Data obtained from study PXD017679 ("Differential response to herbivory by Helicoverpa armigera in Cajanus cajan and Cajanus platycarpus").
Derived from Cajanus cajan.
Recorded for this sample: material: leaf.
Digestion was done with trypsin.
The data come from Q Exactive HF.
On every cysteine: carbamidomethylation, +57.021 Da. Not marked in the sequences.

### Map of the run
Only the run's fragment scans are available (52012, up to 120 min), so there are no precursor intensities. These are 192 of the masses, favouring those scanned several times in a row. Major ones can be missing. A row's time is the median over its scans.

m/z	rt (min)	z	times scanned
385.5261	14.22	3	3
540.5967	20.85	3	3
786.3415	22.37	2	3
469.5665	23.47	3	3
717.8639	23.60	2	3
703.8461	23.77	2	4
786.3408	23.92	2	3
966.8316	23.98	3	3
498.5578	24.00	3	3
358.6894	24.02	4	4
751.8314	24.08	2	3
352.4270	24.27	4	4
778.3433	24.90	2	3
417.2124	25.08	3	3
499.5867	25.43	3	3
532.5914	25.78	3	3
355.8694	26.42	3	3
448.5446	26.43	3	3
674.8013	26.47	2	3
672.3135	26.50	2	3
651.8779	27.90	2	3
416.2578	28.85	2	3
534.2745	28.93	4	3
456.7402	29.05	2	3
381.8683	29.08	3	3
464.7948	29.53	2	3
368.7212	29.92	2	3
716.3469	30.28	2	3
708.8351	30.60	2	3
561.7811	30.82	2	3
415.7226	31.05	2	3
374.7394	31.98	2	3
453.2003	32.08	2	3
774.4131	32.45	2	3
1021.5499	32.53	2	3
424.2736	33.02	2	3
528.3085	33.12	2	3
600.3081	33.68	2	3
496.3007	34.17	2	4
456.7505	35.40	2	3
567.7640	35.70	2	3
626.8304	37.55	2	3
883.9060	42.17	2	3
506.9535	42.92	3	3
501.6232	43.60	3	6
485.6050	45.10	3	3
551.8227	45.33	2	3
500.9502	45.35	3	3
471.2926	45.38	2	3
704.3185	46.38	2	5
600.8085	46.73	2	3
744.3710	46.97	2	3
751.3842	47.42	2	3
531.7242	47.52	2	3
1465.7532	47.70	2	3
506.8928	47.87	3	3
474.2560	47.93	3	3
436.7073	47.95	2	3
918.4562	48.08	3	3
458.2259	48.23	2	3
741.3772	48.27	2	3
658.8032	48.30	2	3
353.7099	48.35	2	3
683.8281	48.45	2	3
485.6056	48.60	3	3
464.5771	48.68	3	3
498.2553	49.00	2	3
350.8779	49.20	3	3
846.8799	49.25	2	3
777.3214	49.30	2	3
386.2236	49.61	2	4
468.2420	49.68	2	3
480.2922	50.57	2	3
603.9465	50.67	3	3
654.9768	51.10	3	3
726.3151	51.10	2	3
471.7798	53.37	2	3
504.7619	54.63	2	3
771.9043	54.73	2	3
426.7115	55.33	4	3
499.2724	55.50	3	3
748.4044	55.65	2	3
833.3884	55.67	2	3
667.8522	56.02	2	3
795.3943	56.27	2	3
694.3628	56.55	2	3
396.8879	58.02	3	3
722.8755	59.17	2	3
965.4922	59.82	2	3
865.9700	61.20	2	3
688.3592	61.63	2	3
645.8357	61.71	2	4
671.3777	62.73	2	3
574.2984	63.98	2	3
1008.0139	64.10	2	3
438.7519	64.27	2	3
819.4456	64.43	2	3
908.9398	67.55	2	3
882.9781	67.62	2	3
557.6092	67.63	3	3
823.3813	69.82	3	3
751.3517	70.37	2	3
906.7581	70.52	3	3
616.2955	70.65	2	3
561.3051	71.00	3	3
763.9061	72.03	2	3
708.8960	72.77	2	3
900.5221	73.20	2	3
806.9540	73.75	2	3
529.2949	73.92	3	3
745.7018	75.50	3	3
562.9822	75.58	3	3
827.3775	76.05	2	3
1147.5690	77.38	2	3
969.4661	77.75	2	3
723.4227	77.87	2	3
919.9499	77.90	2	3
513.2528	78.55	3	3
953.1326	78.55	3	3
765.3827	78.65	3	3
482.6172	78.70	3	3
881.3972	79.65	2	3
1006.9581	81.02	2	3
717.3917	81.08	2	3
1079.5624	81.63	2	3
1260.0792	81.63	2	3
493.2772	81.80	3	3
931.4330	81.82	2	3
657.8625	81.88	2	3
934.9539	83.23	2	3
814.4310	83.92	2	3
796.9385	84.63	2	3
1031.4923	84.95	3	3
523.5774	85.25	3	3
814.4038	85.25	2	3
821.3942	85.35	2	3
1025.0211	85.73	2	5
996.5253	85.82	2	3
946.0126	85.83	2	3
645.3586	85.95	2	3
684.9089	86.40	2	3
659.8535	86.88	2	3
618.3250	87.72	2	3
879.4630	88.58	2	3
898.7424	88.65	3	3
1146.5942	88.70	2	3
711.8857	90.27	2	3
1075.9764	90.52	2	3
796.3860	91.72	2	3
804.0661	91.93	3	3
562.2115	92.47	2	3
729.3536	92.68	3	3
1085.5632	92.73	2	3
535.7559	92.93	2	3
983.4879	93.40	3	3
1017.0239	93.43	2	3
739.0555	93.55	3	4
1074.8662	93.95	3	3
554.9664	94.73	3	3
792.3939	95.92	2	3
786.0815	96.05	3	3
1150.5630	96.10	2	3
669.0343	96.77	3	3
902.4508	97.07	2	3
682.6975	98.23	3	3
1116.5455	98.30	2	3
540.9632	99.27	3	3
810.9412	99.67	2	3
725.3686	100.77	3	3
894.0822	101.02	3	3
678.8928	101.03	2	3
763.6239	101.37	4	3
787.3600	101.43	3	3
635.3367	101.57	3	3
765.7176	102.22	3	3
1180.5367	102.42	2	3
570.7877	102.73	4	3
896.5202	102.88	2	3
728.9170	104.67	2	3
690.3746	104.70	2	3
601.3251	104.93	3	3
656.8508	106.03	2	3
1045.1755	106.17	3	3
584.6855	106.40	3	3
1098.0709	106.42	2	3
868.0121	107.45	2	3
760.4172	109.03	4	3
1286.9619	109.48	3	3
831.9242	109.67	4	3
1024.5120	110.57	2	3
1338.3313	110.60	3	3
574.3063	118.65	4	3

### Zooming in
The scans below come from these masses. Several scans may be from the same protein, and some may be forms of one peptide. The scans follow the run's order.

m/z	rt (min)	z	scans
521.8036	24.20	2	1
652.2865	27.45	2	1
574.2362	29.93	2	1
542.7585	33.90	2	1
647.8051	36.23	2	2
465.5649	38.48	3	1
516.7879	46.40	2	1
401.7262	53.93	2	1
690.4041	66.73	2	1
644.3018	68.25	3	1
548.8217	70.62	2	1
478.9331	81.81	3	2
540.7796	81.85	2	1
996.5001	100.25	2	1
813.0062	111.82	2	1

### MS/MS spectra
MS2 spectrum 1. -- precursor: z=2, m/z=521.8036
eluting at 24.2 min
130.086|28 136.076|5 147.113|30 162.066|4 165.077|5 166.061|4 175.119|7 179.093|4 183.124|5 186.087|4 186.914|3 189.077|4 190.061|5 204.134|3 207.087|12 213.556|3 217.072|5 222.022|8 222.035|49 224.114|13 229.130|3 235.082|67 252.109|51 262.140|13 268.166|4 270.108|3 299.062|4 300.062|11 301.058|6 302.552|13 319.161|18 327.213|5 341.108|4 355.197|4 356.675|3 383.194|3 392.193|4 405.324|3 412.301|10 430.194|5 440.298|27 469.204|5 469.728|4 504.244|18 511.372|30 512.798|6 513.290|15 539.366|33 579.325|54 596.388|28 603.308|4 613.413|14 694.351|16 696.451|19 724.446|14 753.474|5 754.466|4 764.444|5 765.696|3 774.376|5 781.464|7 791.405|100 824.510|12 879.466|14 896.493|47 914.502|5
Best hit: RAVLVGQGDK
Assignment confidence: confident, 99%
Fragment annotation:
* 130.086 = y1-NH3
* 147.113 = y1
* 262.140 = y2
* 319.161 = y3
* 327.213 = b3
* 412.301 = a4
* 430.194 = y4-NH3
* 440.298 = b4
* 504.244 = y5
* 511.372 = a5
* 512.798 = precursor-H2O 2+
* 513.290 = precursor-NH3 2+
* 539.366 = b5
* 596.388 = b6
* 603.308 = y6
* 696.451 = a7
* 724.446 = b7
* 753.474 = a8
* 764.444 = b8-NH3
* 781.464 = b8
* 879.466 = b9-NH3
* 896.493 = b9

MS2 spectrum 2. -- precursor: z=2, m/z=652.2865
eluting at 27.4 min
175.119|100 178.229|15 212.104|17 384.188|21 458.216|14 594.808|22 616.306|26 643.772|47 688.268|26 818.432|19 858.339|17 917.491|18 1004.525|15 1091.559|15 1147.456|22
Best hit: RWDDDNTPER
Assignment confidence: probable, 85%
Fragment annotation:
* 175.119 = y1
* 384.188 = y3-NH3
* 458.216 = b3
* 616.306 = y5
* 643.772 = precursor-NH3 2+
* 688.268 = b5
* 1147.456 = y9
Probably mixed in: NPSSVDEVAKEK, charge 2, m/z 651.83; its peaks: b2 212.104, y7 818.432, y8 917.491, y9 1004.525, y10 1091.559

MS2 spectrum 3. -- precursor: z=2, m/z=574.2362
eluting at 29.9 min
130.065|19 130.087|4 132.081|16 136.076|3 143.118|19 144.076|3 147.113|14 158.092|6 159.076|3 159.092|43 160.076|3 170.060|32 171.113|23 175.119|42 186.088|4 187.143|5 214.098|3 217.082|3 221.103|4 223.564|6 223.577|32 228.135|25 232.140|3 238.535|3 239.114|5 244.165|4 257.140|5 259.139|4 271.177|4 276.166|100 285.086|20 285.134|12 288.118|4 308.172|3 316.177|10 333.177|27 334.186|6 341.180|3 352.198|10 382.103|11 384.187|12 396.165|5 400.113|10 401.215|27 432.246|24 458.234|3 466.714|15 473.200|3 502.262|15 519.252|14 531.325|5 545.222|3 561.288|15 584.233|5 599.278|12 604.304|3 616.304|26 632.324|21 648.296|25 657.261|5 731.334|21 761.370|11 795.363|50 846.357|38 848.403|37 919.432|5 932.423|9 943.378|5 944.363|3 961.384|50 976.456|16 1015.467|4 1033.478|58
Best hit: WDDDNTPER
Assignment confidence: confident, 99%
Fragment annotation:
* 158.092 = y1-NH3
* 159.092 = immonium W
* 175.119 = y1
* 384.187 = y3-NH3
* 401.215 = y3
* 502.262 = y4
* 599.278 = y5-NH3
* 616.304 = y5
* 731.334 = y6
* 846.357 = y7
* 943.378 = y8-H2O
* 944.363 = y8-NH3
* 961.384 = y8
Probably mixed in: IGGASEAEVGEK, charge 2, m/z 573.79; its peaks: y1 147.113, b2 171.113, b3 228.135, y3 333.177, y4 432.246, y5 561.288, y6 632.324, y7 761.370, y8 848.403, y9 919.432, y10 976.456, y11 1033.478

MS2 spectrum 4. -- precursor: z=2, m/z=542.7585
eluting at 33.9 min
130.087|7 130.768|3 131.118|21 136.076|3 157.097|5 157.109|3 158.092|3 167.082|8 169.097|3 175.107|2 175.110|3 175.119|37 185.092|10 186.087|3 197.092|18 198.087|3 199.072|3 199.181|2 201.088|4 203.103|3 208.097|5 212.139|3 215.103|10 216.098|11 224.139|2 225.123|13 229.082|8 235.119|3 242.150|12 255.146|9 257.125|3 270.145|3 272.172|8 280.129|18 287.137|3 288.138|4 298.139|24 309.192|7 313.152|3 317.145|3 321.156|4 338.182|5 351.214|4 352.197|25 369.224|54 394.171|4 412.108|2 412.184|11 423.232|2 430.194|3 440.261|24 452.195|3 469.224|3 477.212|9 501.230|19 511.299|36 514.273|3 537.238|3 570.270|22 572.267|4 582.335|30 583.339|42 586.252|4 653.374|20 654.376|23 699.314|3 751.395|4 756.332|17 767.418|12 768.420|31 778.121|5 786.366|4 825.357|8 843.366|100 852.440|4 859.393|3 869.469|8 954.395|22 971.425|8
Best hit: LQSGETMYR
Assignment confidence: confident, 99%
Fragment annotation:
* 136.076 = immonium Y
* 157.109 = y1-H2O
* 158.092 = y1-NH3
* 175.119 = y1
* 224.139 = b2-H2O
* 225.123 = b2-NH3
* 242.150 = b2
* 321.156 = y2-NH3
* 338.182 = y2
* 452.195 = y3-NH3
* 469.224 = y3
* 477.212 = y8-H2O 2+
* 570.270 = y4
* 699.314 = y5
* 756.332 = y6
* 825.357 = y7-H2O
* 843.366 = y7
* 954.395 = y8-NH3
* 971.425 = y8

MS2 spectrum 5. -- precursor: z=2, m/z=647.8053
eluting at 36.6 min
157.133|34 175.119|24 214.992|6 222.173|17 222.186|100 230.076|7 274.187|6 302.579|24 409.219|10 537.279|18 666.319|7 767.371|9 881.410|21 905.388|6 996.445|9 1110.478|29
Best hit: AINDNTEQSFR
Assignment confidence: confident, 99%
Fragment annotation:
* 157.133 = a2
* 175.119 = y1
* 230.076 = int ND
* 409.219 = y3
* 537.279 = y4
* 666.319 = y5
* 767.371 = y6
* 881.410 = y7
* 996.445 = y8
* 1110.478 = y9

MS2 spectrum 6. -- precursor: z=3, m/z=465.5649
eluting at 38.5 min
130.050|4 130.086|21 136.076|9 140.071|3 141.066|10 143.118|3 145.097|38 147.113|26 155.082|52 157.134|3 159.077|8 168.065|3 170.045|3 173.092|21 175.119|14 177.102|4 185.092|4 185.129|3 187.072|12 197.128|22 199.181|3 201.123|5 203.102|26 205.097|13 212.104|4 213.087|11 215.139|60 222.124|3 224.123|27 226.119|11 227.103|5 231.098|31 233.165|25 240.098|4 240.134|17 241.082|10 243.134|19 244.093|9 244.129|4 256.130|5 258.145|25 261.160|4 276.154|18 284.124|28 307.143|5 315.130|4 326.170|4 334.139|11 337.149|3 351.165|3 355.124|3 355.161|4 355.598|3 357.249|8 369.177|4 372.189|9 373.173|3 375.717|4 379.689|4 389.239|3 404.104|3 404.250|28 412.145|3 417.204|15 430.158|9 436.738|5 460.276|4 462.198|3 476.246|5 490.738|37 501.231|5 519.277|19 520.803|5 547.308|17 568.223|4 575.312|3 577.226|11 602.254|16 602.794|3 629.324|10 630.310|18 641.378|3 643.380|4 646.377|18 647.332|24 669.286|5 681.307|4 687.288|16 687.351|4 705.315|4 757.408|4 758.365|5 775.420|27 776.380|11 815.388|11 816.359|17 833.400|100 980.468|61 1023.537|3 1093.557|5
Best hit: ATELFGEQDKEK
Assignment confidence: confident, 99%
Fragment annotation:
* 130.086 = y1-NH3
* 145.097 = a2
* 147.113 = y1
* 155.082 = b2-H2O
* 159.077 = int GE-CO
* 173.092 = b2
* 177.102 = int FG-CO
* 187.072 = int GE
* 203.102 = int TE-CO
* 205.097 = int FG
* 213.087 = int TE-H2O
* 215.139 = int EL-CO
* 231.098 = int TE
* 233.165 = int LF-CO
* 243.134 = int EL
* 244.093 = int QD
* 244.129 = int DK
* 258.145 = y2-H2O
* 261.160 = int LF
* 276.154 = y2
* 284.124 = b3-H2O
* 315.130 = int GEQ
* 334.139 = int FGE
* 355.161 = int DKE-H2O
* 372.189 = int QDK
* 373.173 = int DKE
* 379.689 = y6-H2O 2+
* 404.250 = y3
* 417.204 = y7 2+
* 430.158 = int GEQD
* 462.198 = int FGEQ
* 490.738 = y8 2+
* 501.231 = int EQDK
* 519.277 = y4
* 602.794 = y10-H2O 2+
* 629.324 = y5-H2O
* 630.310 = y5-NH3
* 647.332 = y5
* 758.365 = y6-H2O
* 776.380 = y6
* 815.388 = y7-H2O
* 833.400 = y7
* 980.468 = y8
* 1093.557 = y9

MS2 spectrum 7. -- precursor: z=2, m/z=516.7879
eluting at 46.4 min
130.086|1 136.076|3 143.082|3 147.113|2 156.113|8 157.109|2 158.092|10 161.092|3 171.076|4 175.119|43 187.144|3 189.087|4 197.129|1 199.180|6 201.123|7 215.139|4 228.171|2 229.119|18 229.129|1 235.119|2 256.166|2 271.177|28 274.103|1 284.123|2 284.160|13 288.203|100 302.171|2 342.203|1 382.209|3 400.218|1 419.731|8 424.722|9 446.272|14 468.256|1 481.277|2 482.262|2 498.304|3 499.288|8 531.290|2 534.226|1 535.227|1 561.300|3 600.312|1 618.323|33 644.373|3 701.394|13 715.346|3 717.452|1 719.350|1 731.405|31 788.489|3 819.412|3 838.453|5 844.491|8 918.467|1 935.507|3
Best hit: STIIGDTVAR
Assignment confidence: confident, 99%
Fragment annotation:
* 157.109 = y1-H2O
* 158.092 = y1-NH3
* 161.092 = a2
* 171.076 = b2-H2O
* 175.119 = y1
* 189.087 = b2
* 229.129 = y2-NH3
* 274.103 = int GDT
* 284.160 = b3-H2O
* 302.171 = b3
* 446.272 = y4
* 561.300 = y5
* 600.312 = y6-H2O
* 618.323 = y6
* 731.405 = y7
* 844.491 = y8

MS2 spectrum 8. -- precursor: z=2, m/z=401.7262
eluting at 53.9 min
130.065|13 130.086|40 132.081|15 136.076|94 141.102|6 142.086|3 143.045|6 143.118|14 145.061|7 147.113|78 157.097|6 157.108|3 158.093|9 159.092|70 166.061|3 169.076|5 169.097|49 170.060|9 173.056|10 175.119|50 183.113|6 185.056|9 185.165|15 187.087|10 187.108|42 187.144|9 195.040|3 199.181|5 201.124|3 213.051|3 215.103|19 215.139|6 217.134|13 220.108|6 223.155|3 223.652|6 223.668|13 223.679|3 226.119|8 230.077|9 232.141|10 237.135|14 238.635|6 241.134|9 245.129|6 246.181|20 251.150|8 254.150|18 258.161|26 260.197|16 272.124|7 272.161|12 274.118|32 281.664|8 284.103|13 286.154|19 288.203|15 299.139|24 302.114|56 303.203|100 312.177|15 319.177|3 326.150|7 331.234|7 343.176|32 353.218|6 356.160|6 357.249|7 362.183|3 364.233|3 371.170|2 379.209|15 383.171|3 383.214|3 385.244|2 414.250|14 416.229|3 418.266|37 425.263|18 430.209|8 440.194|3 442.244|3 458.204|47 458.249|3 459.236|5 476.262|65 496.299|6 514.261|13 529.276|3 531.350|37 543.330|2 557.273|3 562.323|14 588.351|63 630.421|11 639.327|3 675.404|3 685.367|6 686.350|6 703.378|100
Best hit: VDWVGVK
Assignment confidence: probable, 95%
Fragment annotation:
* 130.086 = y1-NH3
* 147.113 = y1
* 159.092 = immonium W
* 187.108 = a2
* 215.103 = b2
* 246.181 = y2
* 303.203 = y3
* 343.176 = int WVG
* 383.171 = b3-H2O
* 385.244 = y4-NH3
* 442.244 = int WVGV
* 458.204 = int DWVG
* 529.276 = a5
* 557.273 = b5
* 588.351 = y5
* 685.367 = y6-H2O
* 686.350 = y6-NH3
* 703.378 = y6

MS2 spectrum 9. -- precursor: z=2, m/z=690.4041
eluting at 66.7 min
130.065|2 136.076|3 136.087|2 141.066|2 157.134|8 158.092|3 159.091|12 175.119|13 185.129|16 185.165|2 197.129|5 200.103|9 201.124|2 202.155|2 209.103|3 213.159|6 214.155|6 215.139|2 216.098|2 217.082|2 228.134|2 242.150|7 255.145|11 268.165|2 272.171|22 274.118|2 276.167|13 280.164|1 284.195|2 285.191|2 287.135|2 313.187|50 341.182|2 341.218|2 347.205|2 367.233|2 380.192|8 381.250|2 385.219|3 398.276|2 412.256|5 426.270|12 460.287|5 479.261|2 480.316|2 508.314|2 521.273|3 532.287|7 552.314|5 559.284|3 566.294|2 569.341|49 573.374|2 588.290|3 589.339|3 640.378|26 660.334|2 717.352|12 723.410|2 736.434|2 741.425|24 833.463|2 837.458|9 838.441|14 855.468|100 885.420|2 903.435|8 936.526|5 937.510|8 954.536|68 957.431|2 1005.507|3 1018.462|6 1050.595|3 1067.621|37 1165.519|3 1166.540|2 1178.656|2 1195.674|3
Best hit: LAQLVNTAPSIPR
Assignment confidence: confident, 99%
Fragment annotation:
* 157.134 = a2
* 158.092 = y1-NH3
* 175.119 = y1
* 185.129 = b2
* 185.165 = int LV-CO
* 200.103 = int AQ
* 201.124 = int SI
* 213.159 = int LV
* 214.155 = int QL-CO
* 216.098 = int NT
* 242.150 = int QL
* 255.145 = y2-NH3
* 272.171 = y2
* 285.191 = a3
* 287.135 = int NTA
* 313.187 = b3
* 341.218 = int QLV
* 398.276 = a4
* 412.256 = int AQLV
* 426.270 = b4
* 508.314 = b5-NH3
* 552.314 = y5-NH3
* 569.341 = y5
* 589.339 = y11-H2O 2+
* 640.378 = y6
* 723.410 = b7-NH3
* 741.425 = y7
* 837.458 = y8-H2O
* 838.441 = y8-NH3
* 855.468 = y8
* 936.526 = y9-H2O
* 937.510 = y9-NH3
* 954.536 = y9
* 1050.595 = y10-NH3
* 1067.621 = y10
* 1178.656 = y11-NH3
* 1195.674 = y11
Probably mixed in: AHPGGPAVSEFDWGTGETPR, charge 3, m/z 689.99; its peaks: b2 209.103, y5 559.284, b7 588.290, y6 660.334, y7 717.352, b10 903.435, y9 1018.462

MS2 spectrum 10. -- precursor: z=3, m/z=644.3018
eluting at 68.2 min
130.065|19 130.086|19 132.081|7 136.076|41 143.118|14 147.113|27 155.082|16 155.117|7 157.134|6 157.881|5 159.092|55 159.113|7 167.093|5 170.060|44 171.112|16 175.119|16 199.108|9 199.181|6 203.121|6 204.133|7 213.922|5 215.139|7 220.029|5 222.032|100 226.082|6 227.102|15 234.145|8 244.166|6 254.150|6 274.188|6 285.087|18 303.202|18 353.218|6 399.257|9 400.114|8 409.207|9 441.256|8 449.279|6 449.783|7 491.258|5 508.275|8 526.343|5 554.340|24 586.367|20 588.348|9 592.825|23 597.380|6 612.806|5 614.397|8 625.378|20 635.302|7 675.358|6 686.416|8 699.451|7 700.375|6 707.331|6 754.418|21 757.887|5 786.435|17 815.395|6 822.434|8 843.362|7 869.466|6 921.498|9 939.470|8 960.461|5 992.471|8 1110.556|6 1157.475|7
Against scan 8, this peptide measures about 1128.45 Da heavier. Shared peaks include scan 8's y1, y3 and y5.
Best hit: WDDDNTPERVDWVGVK
Assignment confidence: confident, 98%
Fragment annotation:
* 130.086 = y1-NH3
* 147.113 = y1
* 159.092 = immonium W
* 303.202 = y3
* 588.348 = y5
* 592.825 = y10 2+
* 700.375 = y12 2+
* 757.887 = y13 2+
* 815.395 = y14 2+
* 843.362 = b14 2+

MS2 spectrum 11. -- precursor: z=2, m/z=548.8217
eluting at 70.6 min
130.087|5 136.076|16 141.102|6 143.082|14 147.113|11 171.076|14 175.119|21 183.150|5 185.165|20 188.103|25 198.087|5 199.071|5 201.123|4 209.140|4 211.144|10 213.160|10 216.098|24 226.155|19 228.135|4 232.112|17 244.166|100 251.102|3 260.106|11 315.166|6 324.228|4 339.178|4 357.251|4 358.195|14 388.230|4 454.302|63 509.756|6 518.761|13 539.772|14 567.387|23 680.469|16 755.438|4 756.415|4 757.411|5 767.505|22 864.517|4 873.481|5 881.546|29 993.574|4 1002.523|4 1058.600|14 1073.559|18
Best hit: NTNSLLPLPK
Assignment confidence: confident, 99%
Fragment annotation:
* 130.087 = y1-NH3
* 147.113 = y1
* 183.150 = int LP-CO
* 188.103 = a2
* 198.087 = b2-H2O
* 199.071 = b2-NH3
* 201.123 = int SL
* 211.144 = int LP
* 216.098 = b2
* 226.155 = y2-H2O
* 244.166 = y2
* 315.166 = int NSL
* 324.228 = int LLP
* 357.251 = y3
* 454.302 = y4
* 567.387 = y5
* 680.469 = y6
* 767.505 = y7
* 864.517 = y8-NH3
* 881.546 = y8

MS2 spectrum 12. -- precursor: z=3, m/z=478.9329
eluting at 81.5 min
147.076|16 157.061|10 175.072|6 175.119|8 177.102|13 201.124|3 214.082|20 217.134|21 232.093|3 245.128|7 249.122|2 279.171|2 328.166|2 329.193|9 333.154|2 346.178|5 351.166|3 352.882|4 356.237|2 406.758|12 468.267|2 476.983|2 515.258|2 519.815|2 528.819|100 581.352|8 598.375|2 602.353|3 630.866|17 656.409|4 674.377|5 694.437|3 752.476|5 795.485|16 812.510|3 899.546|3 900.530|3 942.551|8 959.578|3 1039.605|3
Best hit: SSGFPFTIIRPGR
Assignment confidence: confident, 99%
Fragment annotation:
* 147.076 = a2
* 157.061 = b2-H2O
* 175.072 = b2
* 175.119 = y1
* 214.082 = b3-H2O
* 217.134 = int FP-CO
* 232.093 = b3
* 245.128 = int FP
* 249.122 = int FT
* 328.166 = int PFT-H2O
* 329.193 = y3
* 346.178 = int PFT
* 356.237 = y6 2+
* 406.758 = y7 2+
* 468.267 = y4-NH3
* 519.815 = y9-H2O 2+
* 528.819 = y9 2+
* 581.352 = y5-NH3
* 598.375 = y5
* 602.353 = y10 2+
* 630.866 = y11 2+
* 674.377 = y12 2+
* 694.437 = y6-NH3
* 795.485 = y7-NH3
* 812.510 = y7
* 942.551 = y8-NH3
* 959.578 = y8
* 1039.605 = y9-NH3

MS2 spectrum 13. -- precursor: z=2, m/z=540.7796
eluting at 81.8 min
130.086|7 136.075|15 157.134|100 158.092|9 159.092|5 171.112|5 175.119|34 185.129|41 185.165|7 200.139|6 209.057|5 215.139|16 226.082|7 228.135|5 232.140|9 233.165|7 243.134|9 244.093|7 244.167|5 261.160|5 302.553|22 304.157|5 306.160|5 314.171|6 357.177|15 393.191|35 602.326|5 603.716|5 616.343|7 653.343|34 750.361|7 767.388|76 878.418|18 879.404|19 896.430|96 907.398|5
Best hit: ALENLFSMR
Assignment confidence: confident, 99%
Fragment annotation:
* 157.134 = a2
* 158.092 = y1-NH3
* 175.119 = y1
* 185.129 = b2
* 200.139 = int NL-CO
* 215.139 = int LE-CO
* 226.082 = int EN-H2O
* 228.135 = int NL
* 233.165 = int LF-CO
* 243.134 = int LE
* 244.093 = int EN
* 261.160 = int LF
* 306.160 = y2
* 314.171 = b3
* 357.177 = int LEN
* 393.191 = y3
* 653.343 = y5
* 750.361 = y6-NH3
* 767.388 = y6
* 878.418 = y7-H2O
* 879.404 = y7-NH3
* 896.430 = y7

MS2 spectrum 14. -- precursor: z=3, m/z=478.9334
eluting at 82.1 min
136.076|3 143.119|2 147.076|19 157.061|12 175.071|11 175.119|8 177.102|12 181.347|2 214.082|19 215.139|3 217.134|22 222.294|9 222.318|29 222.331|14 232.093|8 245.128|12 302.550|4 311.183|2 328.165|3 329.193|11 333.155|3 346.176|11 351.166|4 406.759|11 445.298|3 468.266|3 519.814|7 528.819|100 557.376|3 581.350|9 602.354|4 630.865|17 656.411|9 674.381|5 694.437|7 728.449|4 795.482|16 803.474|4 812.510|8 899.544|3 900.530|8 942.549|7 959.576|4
The same precursor as scan 12. Recurring here: that scan's y3, y7, y7 2+, y8, y9 2+, y10 2+, y11 2+ and y12 2+.
Best hit: SSGFPFTIIRPGR
Assignment confidence: confident, 99%
Fragment annotation:
* 147.076 = a2
* 157.061 = b2-H2O
* 175.071 = b2
* 175.119 = y1
* 214.082 = b3-H2O
* 215.139 = int TI
* 217.134 = int FP-CO
* 232.093 = b3
* 245.128 = int FP
* 311.183 = y3-H2O
* 328.165 = int PFT-H2O
* 329.193 = y3
* 346.176 = int PFT
* 406.759 = y7 2+
* 468.266 = y4-NH3
* 519.814 = y9-H2O 2+
* 528.819 = y9 2+
* 581.350 = y5-NH3
* 602.354 = y10 2+
* 630.865 = y11 2+
* 674.381 = y12 2+
* 694.437 = y6-NH3
* 728.449 = int PFTIIR
* 795.482 = y7-NH3
* 812.510 = y7
* 942.549 = y8-NH3
* 959.576 = y8

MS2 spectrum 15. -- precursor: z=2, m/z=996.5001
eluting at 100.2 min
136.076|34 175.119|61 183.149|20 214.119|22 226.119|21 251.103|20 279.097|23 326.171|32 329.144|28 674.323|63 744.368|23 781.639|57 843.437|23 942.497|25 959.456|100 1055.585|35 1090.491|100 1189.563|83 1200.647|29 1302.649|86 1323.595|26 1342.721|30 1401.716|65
Best hit: NVDYVVLVMGLDQNQER
Assignment confidence: confident, 99%
Fragment annotation:
* 136.076 = immonium Y
* 175.119 = y1
* 214.119 = b2
* 251.103 = int DY-CO
* 279.097 = int DY
* 329.144 = b3
* 674.323 = y5
* 959.456 = y8
* 1090.491 = y9
* 1189.563 = y10
* 1302.649 = y11
* 1401.716 = y12

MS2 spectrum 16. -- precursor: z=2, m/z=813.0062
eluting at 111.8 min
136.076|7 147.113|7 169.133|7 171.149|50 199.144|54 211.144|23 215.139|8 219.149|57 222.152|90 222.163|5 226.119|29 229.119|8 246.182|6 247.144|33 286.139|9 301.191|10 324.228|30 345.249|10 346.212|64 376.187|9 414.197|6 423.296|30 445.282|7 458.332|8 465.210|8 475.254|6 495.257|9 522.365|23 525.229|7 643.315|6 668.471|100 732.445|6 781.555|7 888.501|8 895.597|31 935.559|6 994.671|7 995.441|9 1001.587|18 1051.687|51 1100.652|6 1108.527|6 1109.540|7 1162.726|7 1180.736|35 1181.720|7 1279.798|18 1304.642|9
Best hit: VVFVEGVNIPLIVVK
Assignment confidence: confident, 99%
Fragment annotation:
* 147.113 = y1
* 171.149 = a2
* 199.144 = b2
* 211.144 = int IP
* 219.149 = int VF-CO
* 229.119 = int VE
* 246.182 = y2
* 247.144 = int VF
* 286.139 = int VEG
* 324.228 = int IPL
* 345.249 = y3
* 346.212 = b3
* 376.187 = int FVE
* 423.296 = int PLIV
* 445.282 = b4
* 458.332 = y4
* 475.254 = int VFVE
* 522.365 = int PLIVV
* 668.471 = y6
* 781.555 = y7
* 895.597 = y8
* 994.671 = y9
* 1051.687 = y10
* 1162.726 = y11-H2O
* 1180.736 = y11
* 1279.798 = y12

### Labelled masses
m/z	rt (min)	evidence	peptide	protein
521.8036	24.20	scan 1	RAVLVGQGDK	NAD(P)-binding domain-containing protein (A0A151QZZ8)
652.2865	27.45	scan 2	RWDDDNTPER	NAD(P)-binding domain-containing protein (A0A151QZZ8)
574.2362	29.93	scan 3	WDDDNTPER	NAD(P)-binding domain-containing protein (A0A151QZZ8)
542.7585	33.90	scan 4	LQSGETMYR	arginine--tRNA ligase (A0A151T2Z4)
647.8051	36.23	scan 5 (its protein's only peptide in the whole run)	AINDNTEQSFR	PKHD-type hydroxylase At1g22950 family (A0A151TER5) (rests on one peptide)
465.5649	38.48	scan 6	ATELFGEQDKEK	NAD(P)-binding domain-containing protein (A0A151QZZ8)
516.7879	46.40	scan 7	STIIGDTVAR	arginine--tRNA ligase (A0A151T2Z4)
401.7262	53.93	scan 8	VDWVGVK	NAD(P)-binding domain-containing protein (A0A151QZZ8)
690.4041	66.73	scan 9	LAQLVNTAPSIPR	Beta-D-xylosidase 7 (A0A151TZR9)
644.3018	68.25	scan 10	WDDDNTPERVDWVGVK	NAD(P)-binding domain-containing protein (A0A151QZZ8)
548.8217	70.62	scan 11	NTNSLLPLPK	Beta-D-xylosidase 7 (A0A151TZR9)
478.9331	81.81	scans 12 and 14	SSGFPFTIIRPGR	NAD(P)-binding domain-containing protein (A0A151QZZ8)
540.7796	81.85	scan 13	ALENLFSMR	Beta-D-xylosidase 7 (A0A151TZR9)
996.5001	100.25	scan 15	NVDYVVLVMGLDQNQER	Beta-D-xylosidase 7 (A0A151TZR9)
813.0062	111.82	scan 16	VVFVEGVNIPLIVVK	arginine--tRNA ligase (A0A151T2Z4)

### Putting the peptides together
- Scans 1, 2, 3, 6, 8, 10, 12 and 14: 7 peptides of NAD(P)-binding domain-containing protein (KK1_043036, A0A151QZZ8). These scans cover residues 119-130, 168-184, 234-246 and 269-278 of its 317 residues.
- Scans 4, 7 and 16: 3 peptides of arginine--tRNA ligase (KK1_015876, A0A151T2Z4). These scans cover residues 236-245, 321-329 and 387-401 of its 677 residues.
- Scans 9, 11, 13 and 15: 4 peptides of Beta-D-xylosidase 7 (KK1_005128, A0A151TZR9). These scans cover residues 62-74, 349-357, 402-411 and 481-497 of its 750 residues.